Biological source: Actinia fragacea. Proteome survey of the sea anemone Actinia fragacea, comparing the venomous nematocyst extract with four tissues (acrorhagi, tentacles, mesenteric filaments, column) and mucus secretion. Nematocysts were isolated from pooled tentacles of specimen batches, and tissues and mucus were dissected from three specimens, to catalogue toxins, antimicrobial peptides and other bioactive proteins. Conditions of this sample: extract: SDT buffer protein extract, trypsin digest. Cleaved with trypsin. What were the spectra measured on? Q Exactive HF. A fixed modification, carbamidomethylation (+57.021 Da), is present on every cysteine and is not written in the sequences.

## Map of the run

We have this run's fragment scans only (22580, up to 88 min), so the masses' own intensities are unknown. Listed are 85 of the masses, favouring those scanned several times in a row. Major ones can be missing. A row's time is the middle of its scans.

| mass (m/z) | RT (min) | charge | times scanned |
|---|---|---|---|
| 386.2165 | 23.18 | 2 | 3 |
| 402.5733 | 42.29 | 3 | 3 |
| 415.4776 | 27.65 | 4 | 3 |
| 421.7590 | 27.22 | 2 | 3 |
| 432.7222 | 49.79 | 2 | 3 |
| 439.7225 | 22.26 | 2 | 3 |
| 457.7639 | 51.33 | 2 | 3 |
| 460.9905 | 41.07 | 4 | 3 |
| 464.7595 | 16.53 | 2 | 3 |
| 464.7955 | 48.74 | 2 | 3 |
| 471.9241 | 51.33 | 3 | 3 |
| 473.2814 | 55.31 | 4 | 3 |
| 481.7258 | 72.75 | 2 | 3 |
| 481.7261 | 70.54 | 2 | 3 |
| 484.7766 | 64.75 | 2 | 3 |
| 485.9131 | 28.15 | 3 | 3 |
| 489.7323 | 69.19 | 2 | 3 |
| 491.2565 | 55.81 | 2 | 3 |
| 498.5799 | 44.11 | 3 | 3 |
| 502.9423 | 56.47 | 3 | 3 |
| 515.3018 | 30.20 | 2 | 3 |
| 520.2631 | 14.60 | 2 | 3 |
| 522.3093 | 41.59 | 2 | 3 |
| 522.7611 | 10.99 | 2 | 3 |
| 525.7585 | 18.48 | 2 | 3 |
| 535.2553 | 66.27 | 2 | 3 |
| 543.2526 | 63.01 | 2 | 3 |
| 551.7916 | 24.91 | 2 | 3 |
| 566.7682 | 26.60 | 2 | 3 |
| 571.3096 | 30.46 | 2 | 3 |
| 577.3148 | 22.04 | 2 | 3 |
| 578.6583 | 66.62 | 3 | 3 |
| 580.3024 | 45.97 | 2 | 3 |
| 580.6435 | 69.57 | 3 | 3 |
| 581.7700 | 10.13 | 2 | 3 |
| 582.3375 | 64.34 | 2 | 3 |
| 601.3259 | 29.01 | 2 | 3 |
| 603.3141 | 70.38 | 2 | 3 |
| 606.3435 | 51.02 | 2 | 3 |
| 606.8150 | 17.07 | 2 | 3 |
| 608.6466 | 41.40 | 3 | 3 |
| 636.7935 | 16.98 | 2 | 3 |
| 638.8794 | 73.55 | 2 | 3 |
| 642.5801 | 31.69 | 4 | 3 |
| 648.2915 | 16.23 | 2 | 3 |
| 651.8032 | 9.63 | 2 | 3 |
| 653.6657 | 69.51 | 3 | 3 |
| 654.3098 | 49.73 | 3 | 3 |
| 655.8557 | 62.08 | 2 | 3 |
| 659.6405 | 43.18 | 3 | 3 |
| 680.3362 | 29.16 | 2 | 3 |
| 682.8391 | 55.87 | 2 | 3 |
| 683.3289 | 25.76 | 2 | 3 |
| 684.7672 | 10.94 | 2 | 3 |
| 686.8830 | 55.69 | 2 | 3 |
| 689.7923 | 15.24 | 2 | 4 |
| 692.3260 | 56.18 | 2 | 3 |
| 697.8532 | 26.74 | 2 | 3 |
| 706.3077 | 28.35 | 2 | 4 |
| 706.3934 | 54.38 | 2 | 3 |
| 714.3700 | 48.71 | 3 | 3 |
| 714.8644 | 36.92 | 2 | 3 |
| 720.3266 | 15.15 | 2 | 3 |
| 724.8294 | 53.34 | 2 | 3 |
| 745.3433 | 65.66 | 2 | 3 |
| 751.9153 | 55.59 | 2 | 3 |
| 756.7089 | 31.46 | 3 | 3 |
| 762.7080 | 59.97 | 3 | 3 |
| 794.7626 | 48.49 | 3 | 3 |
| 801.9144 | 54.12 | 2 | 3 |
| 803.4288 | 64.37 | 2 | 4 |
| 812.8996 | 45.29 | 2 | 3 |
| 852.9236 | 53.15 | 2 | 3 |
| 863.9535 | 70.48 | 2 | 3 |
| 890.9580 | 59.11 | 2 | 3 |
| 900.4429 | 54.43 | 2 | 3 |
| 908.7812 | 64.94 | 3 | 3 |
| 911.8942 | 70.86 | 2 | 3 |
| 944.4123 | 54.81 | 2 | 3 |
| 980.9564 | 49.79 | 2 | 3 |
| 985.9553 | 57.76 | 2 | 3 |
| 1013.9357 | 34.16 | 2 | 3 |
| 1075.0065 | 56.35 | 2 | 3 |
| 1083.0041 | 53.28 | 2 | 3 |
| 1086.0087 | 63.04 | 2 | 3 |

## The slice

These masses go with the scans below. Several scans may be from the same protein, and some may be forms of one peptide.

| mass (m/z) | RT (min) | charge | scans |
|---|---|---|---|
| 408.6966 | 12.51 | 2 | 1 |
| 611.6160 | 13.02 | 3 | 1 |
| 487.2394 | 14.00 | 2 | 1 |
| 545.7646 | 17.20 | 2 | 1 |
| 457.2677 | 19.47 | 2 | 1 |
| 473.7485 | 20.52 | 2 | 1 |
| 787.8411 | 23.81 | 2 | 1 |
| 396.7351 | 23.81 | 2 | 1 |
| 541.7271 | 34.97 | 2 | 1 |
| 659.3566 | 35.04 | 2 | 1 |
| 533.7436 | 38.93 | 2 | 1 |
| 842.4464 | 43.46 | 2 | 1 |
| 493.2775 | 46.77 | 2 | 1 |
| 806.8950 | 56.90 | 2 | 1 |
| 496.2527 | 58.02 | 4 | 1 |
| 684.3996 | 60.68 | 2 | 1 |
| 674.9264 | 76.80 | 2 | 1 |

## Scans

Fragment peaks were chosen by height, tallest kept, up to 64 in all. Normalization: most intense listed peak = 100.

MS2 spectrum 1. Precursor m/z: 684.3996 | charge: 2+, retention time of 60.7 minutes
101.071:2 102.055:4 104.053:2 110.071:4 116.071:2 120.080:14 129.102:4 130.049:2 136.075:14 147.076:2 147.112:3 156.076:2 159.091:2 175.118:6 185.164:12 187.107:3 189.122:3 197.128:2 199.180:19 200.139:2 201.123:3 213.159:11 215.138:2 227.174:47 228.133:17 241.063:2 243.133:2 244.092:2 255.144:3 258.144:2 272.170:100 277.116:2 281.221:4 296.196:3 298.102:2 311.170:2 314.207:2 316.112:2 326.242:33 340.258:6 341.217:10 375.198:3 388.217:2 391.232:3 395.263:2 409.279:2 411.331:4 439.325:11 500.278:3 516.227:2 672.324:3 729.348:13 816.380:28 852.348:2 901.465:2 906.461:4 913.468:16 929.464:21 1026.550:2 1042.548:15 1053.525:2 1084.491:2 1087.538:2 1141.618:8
Interpretation: ILVILSGGDLDPR (confident, 99%)
Protein: Uncharacterized protein LOC116307005 (LOC116307005, A0A6P8J4T9, Actinia tenebrosa)
Marked peaks:
101.071 2 ?
102.055 4 ?
104.053 2 ?
110.071 4 ?
116.071 2 ?
120.080 14 ?
129.102 4 ?
130.049 2 ?
136.075 14 ?
147.076 2 ?
147.112 3 ?
156.076 2 ?
159.091 2 ?
175.118 6 y(1)
185.164 12 int. LV-CO
187.107 3 ?
189.122 3 ?
197.128 2 ?
199.180 19 a(2)
200.139 2 ?
201.123 3 int. LS
213.159 11 int. LV
215.138 2 ?
227.174 47 b(2)
228.133 17 ?
241.063 2 ?
243.133 2 ?
244.092 2 ?
255.144 3 y(2)-NH3
258.144 2 int. LSG
272.170 100 y(2)
277.116 2 ?
281.221 4 ?
296.196 3 int. ILS-H2O
298.102 2 ?
311.170 2 ?
314.207 2 int. ILS
316.112 2 ?
326.242 33 b(3)
340.258 6 ?
341.217 10 ?
375.198 3 ?
388.217 2 ?
391.232 3 ?
395.263 2 ?
409.279 2 ?
411.331 4 a(4)
439.325 11 b(4)
500.278 3 y(4)
516.227 2 ?
672.324 3 y(6)
729.348 13 y(7)
816.380 28 y(8)
852.348 2 ?
901.465 2 ?
906.461 4 ?
913.468 16 ?
929.464 21 y(9)
1026.550 2 ?
1042.548 15 y(10)
1053.525 2 ?
1084.491 2 ?
1087.538 2 ?
1141.618 8 y(11)

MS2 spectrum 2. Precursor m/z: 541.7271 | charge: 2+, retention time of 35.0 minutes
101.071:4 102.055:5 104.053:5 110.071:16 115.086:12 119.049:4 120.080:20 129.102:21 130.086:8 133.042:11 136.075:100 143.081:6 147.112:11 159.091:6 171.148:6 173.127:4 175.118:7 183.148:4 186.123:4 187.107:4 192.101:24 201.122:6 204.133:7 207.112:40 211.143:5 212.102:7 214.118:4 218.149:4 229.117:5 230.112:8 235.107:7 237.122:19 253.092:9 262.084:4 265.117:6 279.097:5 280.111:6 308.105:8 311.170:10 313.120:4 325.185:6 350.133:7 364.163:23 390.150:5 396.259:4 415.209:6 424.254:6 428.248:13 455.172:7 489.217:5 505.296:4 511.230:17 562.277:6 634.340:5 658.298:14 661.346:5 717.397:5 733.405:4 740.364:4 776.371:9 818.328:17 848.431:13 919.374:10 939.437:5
Interpretation: YTCFFCGK (confident, 99%)
Protein: 60S ribosomal protein L37a-like (LOC116303315, A0A6P8IR03, Actinia tenebrosa)
Marked peaks:
101.071 4 ?
102.055 5 ?
104.053 5 ?
110.071 16 ?
115.086 12 ?
119.049 4 ?
120.080 20 imm(F)
129.102 21 y(1)-H2O
130.086 8 y(1)-NH3
133.042 11 imm(C(cam))
136.075 100 imm(Y)
143.081 6 ?
147.112 11 y(1)
159.091 6 ?
171.148 6 ?
173.127 4 ?
175.118 7 ?
183.148 4 ?
186.123 4 y(2)-H2O
187.107 4 y(2)-NH3
192.101 24 ?
201.122 6 ?
204.133 7 y(2)
207.112 40 ?
211.143 5 ?
212.102 7 ?
214.118 4 ?
218.149 4 ?
229.117 5 ?
230.112 8 ?
235.107 7 ?
237.122 19 a(2)
253.092 9 ?
262.084 4 ?
265.117 6 b(2)
279.097 5 ?
280.111 6 ?
308.105 8 ?
311.170 10 ?
313.120 4 ?
325.185 6 ?
350.133 7 ?
364.163 23 y(3)
390.150 5 ?
396.259 4 ?
415.209 6 ?
424.254 6 ?
428.248 13 ?
455.172 7 int. CFF
489.217 5 ?
505.296 4 ?
511.230 17 y(4)
562.277 6 ?
634.340 5 ?
658.298 14 y(5)
661.346 5 ?
717.397 5 ?
733.405 4 ?
740.364 4 ?
776.371 9 ?
818.328 17 y(6)
848.431 13 ?
919.374 10 y(7)
939.437 5 ?

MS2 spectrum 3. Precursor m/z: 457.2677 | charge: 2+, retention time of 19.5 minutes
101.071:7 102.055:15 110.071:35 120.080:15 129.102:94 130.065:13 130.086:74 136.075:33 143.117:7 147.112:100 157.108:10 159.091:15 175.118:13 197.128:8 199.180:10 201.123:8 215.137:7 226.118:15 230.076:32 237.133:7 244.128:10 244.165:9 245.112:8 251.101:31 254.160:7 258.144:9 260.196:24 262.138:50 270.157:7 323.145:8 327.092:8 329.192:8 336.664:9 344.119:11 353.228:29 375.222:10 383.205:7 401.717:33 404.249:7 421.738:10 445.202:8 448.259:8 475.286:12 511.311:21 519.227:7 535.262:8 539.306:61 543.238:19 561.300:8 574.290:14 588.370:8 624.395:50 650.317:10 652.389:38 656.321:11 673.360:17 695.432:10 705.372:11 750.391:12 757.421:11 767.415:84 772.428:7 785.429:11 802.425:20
Interpretation: RPVWLDK (confident, 99%)
Protein: Serine-arginine protein 55-like isoform X1 (LOC116304818, A0A6P8ITC6, Actinia tenebrosa)
Marked peaks:
101.071 7 ?
102.055 15 ?
110.071 35 ?
120.080 15 ?
129.102 94 y(1)-H2O
130.065 13 ?
130.086 74 y(1)-NH3
136.075 33 ?
143.117 7 ?
147.112 100 y(1)
157.108 10 ?
159.091 15 imm(W)
175.118 13 ?
197.128 8 int. PV
199.180 10 ?
201.123 8 ?
215.137 7 ?
226.118 15 ?
230.076 32 ?
237.133 7 b(2)-NH3
244.128 10 y(2)-H2O
244.165 9 ?
245.112 8 y(2)-NH3
251.101 31 ?
254.160 7 b(2)
258.144 9 ?
260.196 24 ?
262.138 50 y(2)
270.157 7 b(4)²⁺
323.145 8 ?
327.092 8 ?
329.192 8 ?
336.664 9 ?
344.119 11 ?
353.228 29 b(3)
375.222 10 y(3)
383.205 7 int. PVW
401.717 33 ?
404.249 7 ?
421.738 10 ?
445.202 8 ?
448.259 8 prec-H2O²⁺
475.286 12 ?
511.311 21 a(4)
519.227 7 ?
535.262 8 ?
539.306 61 b(4)
543.238 19 ?
561.300 8 y(4)
574.290 14 ?
588.370 8 ?
624.395 50 a(5)
650.317 10 ?
652.389 38 b(5)
656.321 11 ?
673.360 17 ?
695.432 10 ?
705.372 11 ?
750.391 12 b(6)-NH3
757.421 11 y(6)
767.415 84 b(6)
772.428 7 ?
785.429 11 ?
802.425 20 ?

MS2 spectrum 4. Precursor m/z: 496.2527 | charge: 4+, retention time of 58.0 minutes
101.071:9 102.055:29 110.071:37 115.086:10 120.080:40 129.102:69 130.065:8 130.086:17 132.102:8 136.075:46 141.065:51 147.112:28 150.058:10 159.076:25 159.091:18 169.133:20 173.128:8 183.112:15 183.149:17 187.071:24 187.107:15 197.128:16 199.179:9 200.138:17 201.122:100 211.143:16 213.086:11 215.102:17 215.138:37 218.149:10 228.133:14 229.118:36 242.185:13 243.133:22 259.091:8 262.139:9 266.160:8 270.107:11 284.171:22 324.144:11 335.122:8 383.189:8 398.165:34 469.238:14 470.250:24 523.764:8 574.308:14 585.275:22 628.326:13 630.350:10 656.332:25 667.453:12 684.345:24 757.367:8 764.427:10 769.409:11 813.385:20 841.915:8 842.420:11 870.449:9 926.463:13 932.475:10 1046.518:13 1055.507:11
Interpretation: ADLEELKQELEVDWHK (confident, 99%)
Protein: Sodium/potassium-transporting ATPase subunit alpha (LOC116297980, A0A6P8IAD9, Actinia tenebrosa)
Marked peaks:
101.071 9 imm(Q)
102.055 29 imm(E)
110.071 37 imm(H)
115.086 10 ?
120.080 40 ?
129.102 69 y(1)-H2O
130.065 8 ?
130.086 17 y(1)-NH3
132.102 8 ?
136.075 46 ?
141.065 51 ?
147.112 28 y(1)
150.058 10 ?
159.076 25 a(2)
159.091 18 imm(W)
169.133 20 ?
173.128 8 ?
183.112 15 ?
183.149 17 ?
187.071 24 b(2)
187.107 15 ?
197.128 16 ?
199.179 9 ?
200.138 17 ?
201.122 100 ?
211.143 16 ?
213.086 11 ?
215.102 17 ?
215.138 37 ?
218.149 10 ?
228.133 14 ?
229.118 36 ?
242.185 13 ?
243.133 22 ?
259.091 8 ?
262.139 9 ?
266.160 8 y(2)-H2O
270.107 11 ?
284.171 22 y(2)
324.144 11 ?
335.122 8 ?
383.189 8 ?
398.165 34 ?
469.238 14 ?
470.250 24 y(3)
523.764 8 ?
574.308 14 ?
585.275 22 y(4)
628.326 13 ?
630.350 10 ?
656.332 25 y(10)²⁺
667.453 12 ?
684.345 24 y(5)
757.367 8 ?
764.427 10 ?
769.409 11 ?
813.385 20 y(6)
841.915 8 y(13)²⁺
842.420 11 y(13)²⁺ 13C
870.449 9 ?
926.463 13 y(7)
932.475 10 ?
1046.518 13 ?
1055.507 11 y(8)

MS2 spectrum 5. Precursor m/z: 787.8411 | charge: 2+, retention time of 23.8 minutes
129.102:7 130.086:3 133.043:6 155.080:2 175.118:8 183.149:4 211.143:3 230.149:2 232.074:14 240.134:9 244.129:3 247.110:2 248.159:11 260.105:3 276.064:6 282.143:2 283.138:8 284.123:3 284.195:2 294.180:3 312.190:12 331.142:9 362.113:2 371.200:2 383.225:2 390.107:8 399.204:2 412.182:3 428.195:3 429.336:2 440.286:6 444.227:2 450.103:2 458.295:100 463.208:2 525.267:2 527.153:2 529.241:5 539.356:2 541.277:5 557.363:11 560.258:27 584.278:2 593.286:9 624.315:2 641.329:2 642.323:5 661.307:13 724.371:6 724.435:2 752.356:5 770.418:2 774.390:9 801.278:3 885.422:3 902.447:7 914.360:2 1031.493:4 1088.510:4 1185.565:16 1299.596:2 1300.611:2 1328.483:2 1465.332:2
Interpretation: CDNPGEQLTPCQR (confident, 99%)
Protein: Uncharacterized protein LOC116307005 (LOC116307005, A0A6P8J4T9, Actinia tenebrosa)
Marked peaks:
129.102 7 ?
130.086 3 ?
133.043 6 a(1)
155.080 2 ?
175.118 8 y(1)
183.149 4 ?
211.143 3 ?
230.149 2 ?
232.074 14 ?
240.134 9 ?
244.129 3 ?
247.110 2 ?
248.159 11 ?
260.105 3 ?
276.064 6 b(2)
282.143 2 ?
283.138 8 ?
284.123 3 int. PGE
284.195 2 ?
294.180 3 int. LTP-H2O
312.190 12 int. LTP
331.142 9 ?
362.113 2 a(3)
371.200 2 ?
383.225 2 ?
390.107 8 b(3)
399.204 2 ?
412.182 3 int. PGEQ
428.195 3 ?
429.336 2 ?
440.286 6 ?
444.227 2 ?
450.103 2 ?
458.295 100 ?
463.208 2 y(3)
525.267 2 int. PGEQL
527.153 2 b(5)-NH3
529.241 5 ?
539.356 2 ?
541.277 5 ?
557.363 11 ?
560.258 27 y(4)
584.278 2 y(10)-H2O²⁺
593.286 9 y(10)²⁺
624.315 2 ?
641.329 2 ?
642.323 5 ?
661.307 13 y(5)
724.371 6 ?
724.435 2 ?
752.356 5 ?
770.418 2 ?
774.390 9 y(6)
801.278 3 b(7)
885.422 3 y(7)-NH3
902.447 7 y(7)
914.360 2 b(8)
1031.493 4 y(8)
1088.510 4 y(9)
1185.565 16 y(10)
1299.596 2 y(11)
1300.611 2 ?
1328.483 2 ?
1465.332 2 ?

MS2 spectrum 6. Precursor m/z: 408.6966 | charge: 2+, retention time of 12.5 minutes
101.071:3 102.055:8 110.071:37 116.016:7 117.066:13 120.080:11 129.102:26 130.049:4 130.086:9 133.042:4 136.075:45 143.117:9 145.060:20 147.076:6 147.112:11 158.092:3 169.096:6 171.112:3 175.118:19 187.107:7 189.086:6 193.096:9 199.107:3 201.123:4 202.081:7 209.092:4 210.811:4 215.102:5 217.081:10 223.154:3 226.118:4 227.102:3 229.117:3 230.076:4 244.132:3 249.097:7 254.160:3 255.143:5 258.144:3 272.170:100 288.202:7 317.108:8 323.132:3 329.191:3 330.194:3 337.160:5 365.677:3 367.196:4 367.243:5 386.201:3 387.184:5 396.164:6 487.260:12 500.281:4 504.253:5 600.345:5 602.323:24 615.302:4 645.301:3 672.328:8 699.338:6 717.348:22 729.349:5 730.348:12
Against scan 1, this peptide measures about 551.41 Da lighter. Recurring here: scan 1's y(1), y(2), y(4), y(6) and y(7).
Interpretation: SGGDLDPR (confident, 99%)
Protein: Uncharacterized protein LOC116307005 (LOC116307005, A0A6P8J4T9, Actinia tenebrosa)
Marked peaks:
101.071 3 ?
102.055 8 ?
110.071 37 ?
116.016 7 ?
117.066 13 a(2)
120.080 11 ?
129.102 26 ?
130.049 4 ?
130.086 9 ?
133.042 4 ?
136.075 45 ?
143.117 9 ?
145.060 20 b(2)
147.076 6 ?
147.112 11 ?
158.092 3 y(1)-NH3
169.096 6 ?
171.112 3 ?
175.118 19 y(1)
187.107 7 ?
189.086 6 ?
193.096 9 ?
199.107 3 ?
201.123 4 ?
202.081 7 b(3)
209.092 4 ?
210.811 4 ?
215.102 5 ?
217.081 10 ?
223.154 3 ?
226.118 4 ?
227.102 3 ?
229.117 3 ?
230.076 4 int. GGD
244.132 3 ?
249.097 7 ?
254.160 3 y(2)-H2O
255.143 5 y(2)-NH3
258.144 3 ?
272.170 100 y(2)
288.202 7 ?
317.108 8 b(4)
323.132 3 ?
329.191 3 ?
330.194 3 ?
337.160 5 ?
365.677 3 ?
367.196 4 ?
367.243 5 ?
386.201 3 ?
387.184 5 ?
396.164 6 ?
487.260 12 ?
500.281 4 y(4)
504.253 5 ?
600.345 5 ?
602.323 24 ?
615.302 4 y(5)
645.301 3 ?
672.328 8 y(6)
699.338 6 ?
717.348 22 ?
729.349 5 y(7)
730.348 12 ?

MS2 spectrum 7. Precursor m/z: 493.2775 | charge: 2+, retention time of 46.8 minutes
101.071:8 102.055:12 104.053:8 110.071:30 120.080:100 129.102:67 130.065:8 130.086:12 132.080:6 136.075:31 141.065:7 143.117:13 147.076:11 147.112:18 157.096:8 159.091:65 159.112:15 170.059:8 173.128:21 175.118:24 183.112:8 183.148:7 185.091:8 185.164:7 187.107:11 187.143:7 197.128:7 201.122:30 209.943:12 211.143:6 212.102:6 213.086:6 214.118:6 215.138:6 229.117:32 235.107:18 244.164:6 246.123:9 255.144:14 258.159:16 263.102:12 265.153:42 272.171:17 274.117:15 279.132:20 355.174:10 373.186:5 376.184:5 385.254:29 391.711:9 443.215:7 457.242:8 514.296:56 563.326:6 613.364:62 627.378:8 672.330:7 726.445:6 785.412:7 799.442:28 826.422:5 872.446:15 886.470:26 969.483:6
Interpretation: VSWVEIPR (confident, 99%)
Protein: Uncharacterized protein LOC116291753 isoform X1 (LOC116291753, A0A6P8HEG5, Actinia tenebrosa)
Marked peaks:
101.071 8 ?
102.055 12 imm(E)
104.053 8 ?
110.071 30 ?
120.080 100 ?
129.102 67 ?
130.065 8 ?
130.086 12 ?
132.080 6 ?
136.075 31 ?
141.065 7 ?
143.117 13 ?
147.076 11 ?
147.112 18 ?
157.096 8 ?
159.091 65 imm(W)
159.112 15 a(2)
170.059 8 ?
173.128 21 ?
175.118 24 y(1)
183.112 8 ?
183.148 7 ?
185.091 8 ?
185.164 7 ?
187.107 11 b(2)
187.143 7 ?
197.128 7 ?
201.122 30 ?
209.943 12 ?
211.143 6 ?
212.102 6 ?
213.086 6 ?
214.118 6 ?
215.138 6 ?
229.117 32 ?
235.107 18 ?
244.164 6 ?
246.123 9 ?
255.144 14 y(2)-NH3
258.159 16 ?
263.102 12 ?
265.153 42 ?
272.171 17 y(2)
274.117 15 ?
279.132 20 ?
355.174 10 b(3)-H2O
373.186 5 b(3)
376.184 5 ?
385.254 29 y(3)
391.711 9 y(6)-NH3²⁺
443.215 7 ?
457.242 8 ?
514.296 56 y(4)
563.326 6 ?
613.364 62 y(5)
627.378 8 ?
672.330 7 ?
726.445 6 ?
785.412 7 ?
799.442 28 y(6)
826.422 5 ?
872.446 15 ?
886.470 26 y(7)
969.483 6 ?

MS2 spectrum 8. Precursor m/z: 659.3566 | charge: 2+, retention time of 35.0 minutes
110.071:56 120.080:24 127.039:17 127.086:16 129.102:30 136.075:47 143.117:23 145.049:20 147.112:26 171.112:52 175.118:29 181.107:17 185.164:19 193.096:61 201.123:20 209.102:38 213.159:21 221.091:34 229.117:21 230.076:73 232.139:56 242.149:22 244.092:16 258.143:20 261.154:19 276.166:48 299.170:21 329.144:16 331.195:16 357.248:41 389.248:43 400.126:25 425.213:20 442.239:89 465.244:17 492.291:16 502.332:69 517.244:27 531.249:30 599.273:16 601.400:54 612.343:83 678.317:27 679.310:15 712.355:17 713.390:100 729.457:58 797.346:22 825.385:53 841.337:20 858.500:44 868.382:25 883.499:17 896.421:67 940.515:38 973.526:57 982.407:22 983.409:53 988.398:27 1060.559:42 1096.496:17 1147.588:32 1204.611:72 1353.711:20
Interpretation: LGSSDEQVLITR (confident, 99%)
Protein: F-actin-capping protein subunit alpha (LOC116307558, A0A6P8JA57, Actinia tenebrosa)
Marked peaks:
110.071 56 ?
120.080 24 ?
127.039 17 ?
127.086 16 ?
129.102 30 ?
136.075 47 ?
143.117 23 a(2)
145.049 20 ?
147.112 26 ?
171.112 52 b(2)
175.118 29 y(1)
181.107 17 ?
185.164 19 ?
193.096 61 ?
201.123 20 ?
209.102 38 ?
213.159 21 ?
221.091 34 ?
229.117 21 ?
230.076 73 ?
232.139 56 ?
242.149 22 ?
244.092 16 ?
258.143 20 b(3)
261.154 19 ?
276.166 48 y(2)
299.170 21 ?
329.144 16 ?
331.195 16 ?
357.248 41 ?
389.248 43 y(3)
400.126 25 ?
425.213 20 ?
442.239 89 ?
465.244 17 ?
492.291 16 ?
502.332 69 y(4)
517.244 27 ?
531.249 30 ?
599.273 16 ?
601.400 54 y(5)
612.343 83 ?
678.317 27 ?
679.310 15 ?
712.355 17 ?
713.390 100 ?
729.457 58 y(6)
797.346 22 ?
825.385 53 ?
841.337 20 ?
858.500 44 y(7)
868.382 25 ?
883.499 17 ?
896.421 67 ?
940.515 38 ?
973.526 57 y(8)
982.407 22 ?
983.409 53 ?
988.398 27 ?
1060.559 42 y(9)
1096.496 17 ?
1147.588 32 y(10)
1204.611 72 y(11)
1353.711 20 ?

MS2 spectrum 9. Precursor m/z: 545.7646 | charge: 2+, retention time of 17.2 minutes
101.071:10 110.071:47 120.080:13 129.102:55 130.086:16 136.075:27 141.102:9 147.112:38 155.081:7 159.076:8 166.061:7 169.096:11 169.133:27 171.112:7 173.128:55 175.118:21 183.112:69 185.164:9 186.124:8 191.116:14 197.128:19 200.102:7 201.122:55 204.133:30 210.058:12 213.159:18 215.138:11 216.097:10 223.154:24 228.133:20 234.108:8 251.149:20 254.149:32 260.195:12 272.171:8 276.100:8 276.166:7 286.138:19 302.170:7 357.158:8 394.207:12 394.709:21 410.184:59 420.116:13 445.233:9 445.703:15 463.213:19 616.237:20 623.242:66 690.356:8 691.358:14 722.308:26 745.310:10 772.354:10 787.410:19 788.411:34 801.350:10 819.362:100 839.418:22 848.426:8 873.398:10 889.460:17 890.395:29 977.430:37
Interpretation: ISAPVCGSDGK (confident, 99%)
Protein: Uncharacterized protein LOC116307005 (LOC116307005, A0A6P8J4T9, Actinia tenebrosa)
Marked peaks:
101.071 10 ?
110.071 47 ?
120.080 13 ?
129.102 55 y(1)-H2O
130.086 16 y(1)-NH3
136.075 27 ?
141.102 9 int. AP-CO
147.112 38 y(1)
155.081 7 ?
159.076 8 int. SA
166.061 7 ?
169.096 11 int. AP
169.133 27 int. PV-CO
171.112 7 ?
173.128 55 a(2)
175.118 21 ?
183.112 69 b(2)-H2O
185.164 9 ?
186.124 8 y(2)-H2O
191.116 14 ?
197.128 19 int. PV
200.102 7 ?
201.122 55 b(2)
204.133 30 y(2)
210.058 12 ?
213.159 18 ?
215.138 11 ?
216.097 10 ?
223.154 24 ?
228.133 20 ?
234.108 8 ?
251.149 20 ?
254.149 32 b(3)-H2O
260.195 12 ?
272.171 8 ?
276.100 8 ?
276.166 7 ?
286.138 19 ?
302.170 7 ?
357.158 8 int. PVC
394.207 12 ?
394.709 21 ?
410.184 59 y(8)²⁺
420.116 13 int. CGSD
445.233 9 ?
445.703 15 y(9)²⁺
463.213 19 y(5)
616.237 20 int. PVCGSD
623.242 66 y(6)
690.356 8 ?
691.358 14 ?
722.308 26 y(7)
745.310 10 ?
772.354 10 b(8)
787.410 19 ?
788.411 34 ?
801.350 10 y(8)-H2O
819.362 100 y(8)
839.418 22 ?
848.426 8 ?
873.398 10 ?
889.460 17 ?
890.395 29 y(9)
977.430 37 y(10)

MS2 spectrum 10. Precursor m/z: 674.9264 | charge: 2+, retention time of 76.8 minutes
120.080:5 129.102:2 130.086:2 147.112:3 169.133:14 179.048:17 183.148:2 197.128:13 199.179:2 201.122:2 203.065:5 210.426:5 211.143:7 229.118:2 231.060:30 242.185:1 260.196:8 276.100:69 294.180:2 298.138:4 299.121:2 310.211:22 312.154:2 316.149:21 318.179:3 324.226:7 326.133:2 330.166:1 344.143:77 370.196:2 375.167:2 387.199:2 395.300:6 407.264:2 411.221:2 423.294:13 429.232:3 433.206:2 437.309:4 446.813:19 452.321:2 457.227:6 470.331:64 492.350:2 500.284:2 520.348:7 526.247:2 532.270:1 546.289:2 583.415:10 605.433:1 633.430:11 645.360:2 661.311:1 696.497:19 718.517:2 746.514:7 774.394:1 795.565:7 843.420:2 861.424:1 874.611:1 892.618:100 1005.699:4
Interpretation: DDLLPVLLPILK (confident, 99%)
Protein: Transportin-1-like (LOC116300679, A0A6P8IFD4, Actinia tenebrosa)
Marked peaks:
120.080 5 ?
129.102 2 y(1)-H2O
130.086 2 y(1)-NH3
147.112 3 y(1)
169.133 14 int. PV-CO
179.048 17 ?
183.148 2 int. LP-CO
197.128 13 int. PV
199.179 2 ?
201.122 2 int. DL-CO
203.065 5 a(2)
210.426 5 ?
211.143 7 int. LP
229.118 2 int. DL
231.060 30 b(2)
242.185 1 y(2)-H2O
260.196 8 y(2)
276.100 69 ?
294.180 2 ?
298.138 4 ?
299.121 2 ?
310.211 22 int. LPV
312.154 2 ?
316.149 21 a(3)
318.179 3 ?
324.226 7 int. LLP
326.133 2 b(3)-H2O
330.166 1 ?
344.143 77 b(3)
370.196 2 ?
375.167 2 ?
387.199 2 ?
395.300 6 ?
407.264 2 ?
411.221 2 ?
423.294 13 int. LLPV
429.232 3 a(4)
433.206 2 ?
437.309 4 int. LLPI
446.813 19 y(8)²⁺
452.321 2 y(4)-H2O
457.227 6 b(4)
470.331 64 y(4)
492.350 2 ?
500.284 2 ?
520.348 7 int. PVLLP
526.247 2 ?
532.270 1 ?
546.289 2 ?
583.415 10 y(5)
605.433 1 ?
633.430 11 int. PVLLPI
645.360 2 ?
661.311 1 ?
696.497 19 y(6)
718.517 2 ?
746.514 7 ?
774.394 1 ?
795.565 7 y(7)
843.420 2 ?
861.424 1 ?
874.611 1 ?
892.618 100 y(8)
1005.699 4 y(9)

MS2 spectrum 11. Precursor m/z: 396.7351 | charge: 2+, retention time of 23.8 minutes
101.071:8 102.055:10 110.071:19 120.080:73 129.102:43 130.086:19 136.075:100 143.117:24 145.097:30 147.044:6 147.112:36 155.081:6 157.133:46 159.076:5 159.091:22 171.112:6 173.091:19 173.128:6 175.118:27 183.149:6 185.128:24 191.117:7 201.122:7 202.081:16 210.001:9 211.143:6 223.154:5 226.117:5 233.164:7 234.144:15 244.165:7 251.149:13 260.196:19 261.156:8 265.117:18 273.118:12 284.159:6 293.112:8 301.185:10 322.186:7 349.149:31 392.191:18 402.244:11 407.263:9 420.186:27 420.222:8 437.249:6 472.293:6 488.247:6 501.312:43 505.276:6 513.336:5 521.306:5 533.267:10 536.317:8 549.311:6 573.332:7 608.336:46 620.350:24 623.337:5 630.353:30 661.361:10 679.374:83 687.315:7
Interpretation: IASNFIK (confident, 98%)
Protein: F-actin-capping protein subunit alpha (LOC116307558, A0A6P8JA57, Actinia tenebrosa)
Marked peaks:
101.071 8 ?
102.055 10 ?
110.071 19 ?
120.080 73 imm(F)
129.102 43 y(1)-H2O
130.086 19 y(1)-NH3
136.075 100 ?
143.117 24 ?
145.097 30 ?
147.044 6 ?
147.112 36 y(1)
155.081 6 ?
157.133 46 a(2)
159.076 5 ?
159.091 22 ?
171.112 6 ?
173.091 19 ?
173.128 6 ?
175.118 27 ?
183.149 6 ?
185.128 24 b(2)
191.117 7 ?
201.122 7 ?
202.081 16 ?
210.001 9 ?
211.143 6 ?
223.154 5 ?
226.117 5 ?
233.164 7 ?
234.144 15 ?
244.165 7 a(3)
251.149 13 ?
260.196 19 y(2)
261.156 8 y(4)²⁺
265.117 18 ?
273.118 12 int. ASN
284.159 6 ?
293.112 8 ?
301.185 10 ?
322.186 7 ?
349.149 31 int. SNF
392.191 18 ?
402.244 11 ?
407.263 9 y(3)
420.186 27 int. ASNF
420.222 8 ?
437.249 6 ?
472.293 6 ?
488.247 6 ?
501.312 43 ?
505.276 6 a(5)
513.336 5 ?
521.306 5 y(4)
533.267 10 b(5)
536.317 8 ?
549.311 6 ?
573.332 7 ?
608.336 46 y(5)
620.350 24 ?
623.337 5 ?
630.353 30 ?
661.361 10 y(6)-H2O
679.374 83 y(6)
687.315 7 ?

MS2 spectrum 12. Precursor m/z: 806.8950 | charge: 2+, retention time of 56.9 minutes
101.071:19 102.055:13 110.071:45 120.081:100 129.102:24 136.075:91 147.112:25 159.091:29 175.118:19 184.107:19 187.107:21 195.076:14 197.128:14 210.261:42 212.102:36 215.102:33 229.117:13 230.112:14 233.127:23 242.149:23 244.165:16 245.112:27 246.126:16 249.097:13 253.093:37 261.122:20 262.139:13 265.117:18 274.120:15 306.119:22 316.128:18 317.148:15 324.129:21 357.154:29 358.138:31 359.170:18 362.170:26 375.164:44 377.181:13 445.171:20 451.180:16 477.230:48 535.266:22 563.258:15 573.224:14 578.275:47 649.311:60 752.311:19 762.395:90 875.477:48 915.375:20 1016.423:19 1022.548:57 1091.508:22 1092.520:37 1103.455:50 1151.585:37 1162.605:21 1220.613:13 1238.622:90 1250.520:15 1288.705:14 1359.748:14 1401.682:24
Interpretation: NPYSEFILATGSADK (confident, 99%)
Protein: Histone-binding protein RBBP7 (LOC116305312, A0A6P8IZ31, Actinia tenebrosa)
Marked peaks:
101.071 19 ?
102.055 13 imm(E)
110.071 45 ?
120.081 100 imm(F)
129.102 24 y(1)-H2O
136.075 91 imm(Y)
147.112 25 y(1)
159.091 29 ?
175.118 19 ?
184.107 19 a(2)
187.107 21 ?
195.076 14 b(2)-NH3
197.128 14 ?
210.261 42 ?
212.102 36 b(2)
215.102 33 ?
229.117 13 ?
230.112 14 int. ATG
233.127 23 int. PY-CO
242.149 23 ?
244.165 16 ?
245.112 27 y(2)-NH3
246.126 16 ?
249.097 13 ?
253.093 37 ?
261.122 20 int. PY
262.139 13 y(2)
265.117 18 ?
274.120 15 ?
306.119 22 ?
316.128 18 ?
317.148 15 ?
324.129 21 ?
357.154 29 b(3)-H2O
358.138 31 b(3)-NH3
359.170 18 ?
362.170 26 ?
375.164 44 b(3)
377.181 13 ?
445.171 20 b(4)-NH3
451.180 16 ?
477.230 48 y(5)
535.266 22 ?
563.258 15 ?
573.224 14 b(5)-H2O
578.275 47 y(6)
649.311 60 y(7)
752.311 19 ?
762.395 90 y(8)
875.477 48 y(9)
915.375 20 ?
1016.423 19 ?
1022.548 57 y(10)
1091.508 22 ?
1092.520 37 ?
1103.455 50 ?
1151.585 37 y(11)
1162.605 21 ?
1220.613 13 y(12)-H2O
1238.622 90 y(12)
1250.520 15 ?
1288.705 14 ?
1359.748 14 ?
1401.682 24 y(13)

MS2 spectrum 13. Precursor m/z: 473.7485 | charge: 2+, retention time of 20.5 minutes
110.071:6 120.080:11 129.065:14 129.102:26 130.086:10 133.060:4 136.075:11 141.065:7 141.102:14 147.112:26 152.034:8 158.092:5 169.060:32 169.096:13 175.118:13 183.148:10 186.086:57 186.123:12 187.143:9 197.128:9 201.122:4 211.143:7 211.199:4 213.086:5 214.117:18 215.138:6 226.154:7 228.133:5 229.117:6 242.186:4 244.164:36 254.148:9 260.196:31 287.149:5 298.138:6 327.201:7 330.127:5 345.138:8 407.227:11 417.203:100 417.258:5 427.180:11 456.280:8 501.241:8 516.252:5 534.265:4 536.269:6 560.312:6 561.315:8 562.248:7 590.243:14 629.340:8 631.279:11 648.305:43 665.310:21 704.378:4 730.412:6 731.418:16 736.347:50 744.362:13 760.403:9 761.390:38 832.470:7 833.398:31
Interpretation: LPAEEYPK (confident, 99%)
Protein: Sodium/potassium-transporting ATPase subunit alpha (LOC116297980, A0A6P8IAD9, Actinia tenebrosa)
Marked peaks:
110.071 6 ?
120.080 11 ?
129.065 14 ?
129.102 26 y(1)-H2O
130.086 10 y(1)-NH3
133.060 4 ?
136.075 11 imm(Y)
141.065 7 ?
141.102 14 ?
147.112 26 y(1)
152.034 8 ?
158.092 5 ?
169.060 32 ?
169.096 13 ?
175.118 13 ?
183.148 10 a(2)
186.086 57 ?
186.123 12 ?
187.143 9 ?
197.128 9 ?
201.122 4 ?
211.143 7 b(2)
211.199 4 ?
213.086 5 ?
214.117 18 ?
215.138 6 ?
226.154 7 y(2)-H2O
228.133 5 ?
229.117 6 ?
242.186 4 ?
244.164 36 y(2)
254.148 9 ?
260.196 31 ?
287.149 5 ?
298.138 6 int. PAE
327.201 7 ?
330.127 5 int. AEE
345.138 8 ?
407.227 11 y(3)
417.203 100 y(7)²⁺
417.258 5 ?
427.180 11 int. PAEE
456.280 8 ?
501.241 8 ?
516.252 5 ?
534.265 4 ?
536.269 6 y(4)
560.312 6 ?
561.315 8 ?
562.248 7 ?
590.243 14 int. PAEEY
629.340 8 ?
631.279 11 ?
648.305 43 ?
665.310 21 y(5)
704.378 4 ?
730.412 6 ?
731.418 16 ?
736.347 50 y(6)
744.362 13 ?
760.403 9 ?
761.390 38 ?
832.470 7 ?
833.398 31 y(7)

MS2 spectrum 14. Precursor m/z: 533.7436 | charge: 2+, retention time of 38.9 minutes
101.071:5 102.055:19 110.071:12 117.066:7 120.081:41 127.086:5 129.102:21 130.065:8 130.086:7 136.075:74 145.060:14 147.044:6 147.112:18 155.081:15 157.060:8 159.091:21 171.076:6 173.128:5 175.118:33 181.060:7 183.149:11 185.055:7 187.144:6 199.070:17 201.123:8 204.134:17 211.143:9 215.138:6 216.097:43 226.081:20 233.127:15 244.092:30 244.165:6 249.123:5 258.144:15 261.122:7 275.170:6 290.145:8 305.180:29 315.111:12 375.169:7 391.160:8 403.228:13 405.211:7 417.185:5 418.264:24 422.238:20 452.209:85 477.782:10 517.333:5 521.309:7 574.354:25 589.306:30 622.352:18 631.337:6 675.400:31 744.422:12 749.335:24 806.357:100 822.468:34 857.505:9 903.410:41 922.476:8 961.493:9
Interpretation: YPGCWLDR (confident, 99%)
Protein: Sodium/potassium-transporting ATPase subunit alpha (LOC116297980, A0A6P8IAD9, Actinia tenebrosa)
Marked peaks:
101.071 5 ?
102.055 19 ?
110.071 12 ?
117.066 7 ?
120.081 41 ?
127.086 5 ?
129.102 21 ?
130.065 8 ?
130.086 7 ?
136.075 74 imm(Y)
145.060 14 ?
147.044 6 ?
147.112 18 ?
155.081 15 ?
157.060 8 ?
159.091 21 imm(W)
171.076 6 ?
173.128 5 ?
175.118 33 y(1)
181.060 7 ?
183.149 11 ?
185.055 7 ?
187.144 6 ?
199.070 17 ?
201.123 8 ?
204.134 17 ?
211.143 9 ?
215.138 6 ?
216.097 43 ?
226.081 20 ?
233.127 15 a(2)
244.092 30 ?
244.165 6 ?
249.123 5 ?
258.144 15 ?
261.122 7 b(2)
275.170 6 ?
290.145 8 y(2)
305.180 29 ?
315.111 12 int. PGC
375.169 7 y(5)²⁺
391.160 8 ?
403.228 13 y(3)
405.211 7 ?
417.185 5 ?
418.264 24 ?
422.238 20 ?
452.209 85 y(7)²⁺
477.782 10 ?
517.333 5 ?
521.309 7 ?
574.354 25 ?
589.306 30 y(4)
622.352 18 ?
631.337 6 ?
675.400 31 ?
744.422 12 ?
749.335 24 y(5)
806.357 100 y(6)
822.468 34 ?
857.505 9 ?
903.410 41 y(7)
922.476 8 ?
961.493 9 ?

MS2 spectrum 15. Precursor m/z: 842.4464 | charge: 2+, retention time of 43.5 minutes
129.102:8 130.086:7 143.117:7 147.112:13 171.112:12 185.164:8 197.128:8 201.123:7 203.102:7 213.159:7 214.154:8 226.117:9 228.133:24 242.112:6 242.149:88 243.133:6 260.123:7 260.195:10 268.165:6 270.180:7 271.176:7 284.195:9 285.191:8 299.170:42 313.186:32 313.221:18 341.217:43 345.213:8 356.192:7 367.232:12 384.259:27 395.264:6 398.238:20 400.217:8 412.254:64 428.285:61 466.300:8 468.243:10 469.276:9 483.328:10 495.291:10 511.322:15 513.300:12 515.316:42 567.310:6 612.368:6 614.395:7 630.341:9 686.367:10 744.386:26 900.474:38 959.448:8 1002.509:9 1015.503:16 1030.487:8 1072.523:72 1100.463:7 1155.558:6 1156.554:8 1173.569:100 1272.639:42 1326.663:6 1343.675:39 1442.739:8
Interpretation: GAIVAVTGDGVNDSPALK (confident, 99%)
Protein: Sodium/potassium-transporting ATPase subunit alpha (LOC116297980, A0A6P8IAD9, Actinia tenebrosa)
Marked peaks:
129.102 8 y(1)-H2O
130.086 7 y(1)-NH3
143.117 7 int. VA-CO
147.112 13 y(1)
171.112 12 int. VA
185.164 8 int. IV-CO
197.128 8 ?
201.123 7 int. VT
203.102 7 ?
213.159 7 int. IV
214.154 8 a(3)
226.117 9 ?
228.133 24 ?
242.112 6 ?
242.149 88 b(3)
243.133 6 ?
260.123 7 ?
260.195 10 y(2)
268.165 6 ?
270.180 7 int. VAV
271.176 7 ?
284.195 9 int. AIV
285.191 8 ?
299.170 42 ?
313.186 32 ?
313.221 18 y(3)-H2O
341.217 43 b(4)
345.213 8 ?
356.192 7 ?
367.232 12 ?
384.259 27 a(5)
395.264 6 ?
398.238 20 ?
400.217 8 ?
412.254 64 b(5)
428.285 61 y(4)
466.300 8 ?
468.243 10 ?
469.276 9 ?
483.328 10 a(6)
495.291 10 ?
511.322 15 b(6)
513.300 12 ?
515.316 42 y(5)
567.310 6 ?
612.368 6 b(7)
614.395 7 ?
630.341 9 y(6)
686.367 10 ?
744.386 26 y(7)
900.474 38 y(9)
959.448 8 ?
1002.509 9 ?
1015.503 16 y(10)
1030.487 8 ?
1072.523 72 y(11)
1100.463 7 ?
1155.558 6 y(12)-H2O
1156.554 8 y(12)-H2O 13C
1173.569 100 y(12)
1272.639 42 y(13)
1326.663 6 ?
1343.675 39 y(14)
1442.739 8 y(15)

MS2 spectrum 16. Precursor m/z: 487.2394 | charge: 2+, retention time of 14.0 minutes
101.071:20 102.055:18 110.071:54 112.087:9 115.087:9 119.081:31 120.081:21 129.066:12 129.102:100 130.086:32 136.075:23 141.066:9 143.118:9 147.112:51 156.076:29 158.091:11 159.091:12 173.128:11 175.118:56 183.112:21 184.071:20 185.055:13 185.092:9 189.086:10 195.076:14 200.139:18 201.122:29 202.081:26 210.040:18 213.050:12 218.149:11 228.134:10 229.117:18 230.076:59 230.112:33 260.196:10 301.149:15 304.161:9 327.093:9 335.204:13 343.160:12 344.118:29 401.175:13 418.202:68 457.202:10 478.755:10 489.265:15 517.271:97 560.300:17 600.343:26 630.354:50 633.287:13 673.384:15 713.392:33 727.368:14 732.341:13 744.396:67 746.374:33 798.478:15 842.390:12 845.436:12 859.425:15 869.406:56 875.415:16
Interpretation: NDNLVNER (confident, 99%)
Protein: Sodium/potassium-transporting ATPase subunit alpha (LOC116297980, A0A6P8IAD9, Actinia tenebrosa)
Marked peaks:
101.071 20 ?
102.055 18 imm(E)
110.071 54 ?
112.087 9 imm(R-NH3)
115.087 9 ?
119.081 31 ?
120.081 21 ?
129.066 12 ?
129.102 100 ?
130.086 32 ?
136.075 23 ?
141.066 9 ?
143.118 9 ?
147.112 51 ?
156.076 29 ?
158.091 11 y(1)-NH3
159.091 12 ?
173.128 11 ?
175.118 56 y(1)
183.112 21 ?
184.071 20 ?
185.055 13 ?
185.092 9 ?
189.086 10 ?
195.076 14 ?
200.139 18 ?
201.122 29 ?
202.081 26 a(2)
210.040 18 ?
213.050 12 b(2)-NH3
218.149 11 ?
228.134 10 ?
229.117 18 ?
230.076 59 b(2)
230.112 33 ?
260.196 10 ?
301.149 15 ?
304.161 9 y(2)
327.093 9 b(3)-NH3
335.204 13 ?
343.160 12 int. DNL
344.118 29 b(3)
401.175 13 y(3)-NH3
418.202 68 y(3)
457.202 10 b(4)
478.755 10 ?
489.265 15 ?
517.271 97 y(4)
560.300 17 ?
600.343 26 ?
630.354 50 y(5)
633.287 13 ?
673.384 15 ?
713.392 33 ?
727.368 14 y(6)-NH3
732.341 13 ?
744.396 67 y(6)
746.374 33 ?
798.478 15 ?
842.390 12 y(7)-NH3
845.436 12 ?
859.425 15 y(7)
869.406 56 ?
875.415 16 ?

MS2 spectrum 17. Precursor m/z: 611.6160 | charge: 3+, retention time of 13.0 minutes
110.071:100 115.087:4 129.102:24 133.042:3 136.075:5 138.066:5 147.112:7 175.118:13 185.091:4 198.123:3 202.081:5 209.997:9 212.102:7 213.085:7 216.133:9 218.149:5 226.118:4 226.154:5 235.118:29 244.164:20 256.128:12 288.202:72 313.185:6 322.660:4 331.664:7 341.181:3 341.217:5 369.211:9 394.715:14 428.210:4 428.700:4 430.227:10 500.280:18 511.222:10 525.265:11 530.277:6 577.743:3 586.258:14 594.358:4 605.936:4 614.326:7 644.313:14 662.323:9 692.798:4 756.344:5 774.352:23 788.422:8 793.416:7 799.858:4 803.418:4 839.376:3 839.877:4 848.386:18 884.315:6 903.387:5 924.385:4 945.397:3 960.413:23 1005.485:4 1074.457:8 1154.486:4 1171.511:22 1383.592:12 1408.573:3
Interpretation: HPSKPDPNGECNPDLR (confident, 99%)
Protein: Histone-binding protein RBBP7 (LOC116305312, A0A6P8IZ31, Actinia tenebrosa)
Marked peaks:
110.071 100 imm(H)
115.087 4 ?
129.102 24 ?
133.042 3 imm(C(cam))
136.075 5 ?
138.066 5 ?
147.112 7 ?
175.118 13 y(1)
185.091 4 int. PS
198.123 3 int. SK-H2O
202.081 5 ?
209.997 9 ?
212.102 7 int. PN
213.085 7 int. PD
216.133 9 int. SK
218.149 5 ?
226.118 4 ?
226.154 5 int. KP
235.118 29 b(2)
244.164 20 ?
256.128 12 ?
288.202 72 y(2)
313.185 6 int. PSK
322.660 4 b(6)-H2O²⁺
331.664 7 b(6)²⁺
341.181 3 int. KPD
341.217 5 ?
369.211 9 ?
394.715 14 ?
428.210 4 b(8)-H2O²⁺
428.700 4 b(8)-NH3²⁺
430.227 10 ?
500.280 18 y(4)
511.222 10 ?
525.265 11 int. PSKPD
530.277 6 ?
577.743 3 y(10)-NH3²⁺
586.258 14 y(10)²⁺
594.358 4 ?
605.936 4 prec-NH3³⁺
614.326 7 y(5)
644.313 14 b(6)-H2O
662.323 9 b(6)
692.798 4 ?
756.344 5 y(13)²⁺
774.352 23 y(6)
788.422 8 ?
793.416 7 ?
799.858 4 y(14)²⁺
803.418 4 ?
839.376 3 y(15)-H2O²⁺
839.877 4 y(15)-NH3²⁺
848.386 18 y(15)²⁺
884.315 6 ?
903.387 5 y(7)
924.385 4 ?
945.397 3 ?
960.413 23 y(8)
1005.485 4 ?
1074.457 8 y(9)
1154.486 4 y(10)-NH3
1171.511 22 y(10)
1383.592 12 y(12)
1408.573 3 ?

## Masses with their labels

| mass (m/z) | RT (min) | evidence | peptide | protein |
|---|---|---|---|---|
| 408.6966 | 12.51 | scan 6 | SGGDLDPR | Uncharacterized protein LOC116307005 (A0A6P8J4T9) |
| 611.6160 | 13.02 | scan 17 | HPSKPDPNGECNPDLR | Histone-binding protein RBBP7 (A0A6P8IZ31) |
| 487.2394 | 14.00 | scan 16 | NDNLVNER | Sodium/potassium-transporting ATPase subunit alpha (A0A6P8IAD9) |
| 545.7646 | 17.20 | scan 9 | ISAPVCGSDGK | Uncharacterized protein LOC116307005 (A0A6P8J4T9) |
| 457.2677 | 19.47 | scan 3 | RPVWLDK | Serine-arginine protein 55-like isoform X1 (A0A6P8ITC6) |
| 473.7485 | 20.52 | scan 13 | LPAEEYPK | Sodium/potassium-transporting ATPase subunit alpha (A0A6P8IAD9) |
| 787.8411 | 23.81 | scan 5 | CDNPGEQLTPCQR | Uncharacterized protein LOC116307005 (A0A6P8J4T9) |
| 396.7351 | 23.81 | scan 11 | IASNFIK | F-actin-capping protein subunit alpha (A0A6P8JA57) |
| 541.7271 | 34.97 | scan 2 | YTCFFCGK | 60S ribosomal protein L37a-like (A0A6P8IR03) |
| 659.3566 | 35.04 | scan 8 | LGSSDEQVLITR | F-actin-capping protein subunit alpha (A0A6P8JA57) |
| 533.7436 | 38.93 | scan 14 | YPGCWLDR | Sodium/potassium-transporting ATPase subunit alpha (A0A6P8IAD9) |
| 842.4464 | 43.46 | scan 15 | GAIVAVTGDGVNDSPALK | Sodium/potassium-transporting ATPase subunit alpha (A0A6P8IAD9) |
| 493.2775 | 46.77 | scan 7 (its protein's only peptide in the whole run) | VSWVEIPR | Uncharacterized protein LOC116291753 isoform X1 (A0A6P8HEG5) (rests on one peptide) |
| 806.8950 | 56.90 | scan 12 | NPYSEFILATGSADK | Histone-binding protein RBBP7 (A0A6P8IZ31) |
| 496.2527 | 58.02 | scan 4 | ADLEELKQELEVDWHK | Sodium/potassium-transporting ATPase subunit alpha (A0A6P8IAD9) |
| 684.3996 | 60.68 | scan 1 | ILVILSGGDLDPR | Uncharacterized protein LOC116307005 (A0A6P8J4T9) |
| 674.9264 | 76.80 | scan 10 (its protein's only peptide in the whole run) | DDLLPVLLPILK | Transportin-1-like (A0A6P8IFD4) (rests on one peptide) |

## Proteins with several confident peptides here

- Scans 1, 5, 6 and 9: 4 peptides of Uncharacterized protein LOC116307005 (LOC116307005, A0A6P8J4T9, Actinia tenebrosa). These scans cover residues 2705-2717, 6631-6641 and 7460-7472 of its 7743 residues.
- Scans 4, 13, 14, 15 and 16: 5 peptides of Sodium/potassium-transporting ATPase subunit alpha (LOC116297980, A0A6P8IAD9, Actinia tenebrosa). These scans cover residues 71-86, 614-621, 764-781, 896-903 and 1067-1074 of its 1078 residues.
- Scans 8 and 11: 2 peptides of F-actin-capping protein subunit alpha (LOC116307558, A0A6P8JA57, Actinia tenebrosa). These scans cover residues 16-22 and 67-78 of its 289 residues.
- Scans 12 and 17: 2 peptides of Histone-binding protein RBBP7 (LOC116305312, A0A6P8IZ31, Actinia tenebrosa). These scans cover residues 160-175 and 285-299 of its 429 residues.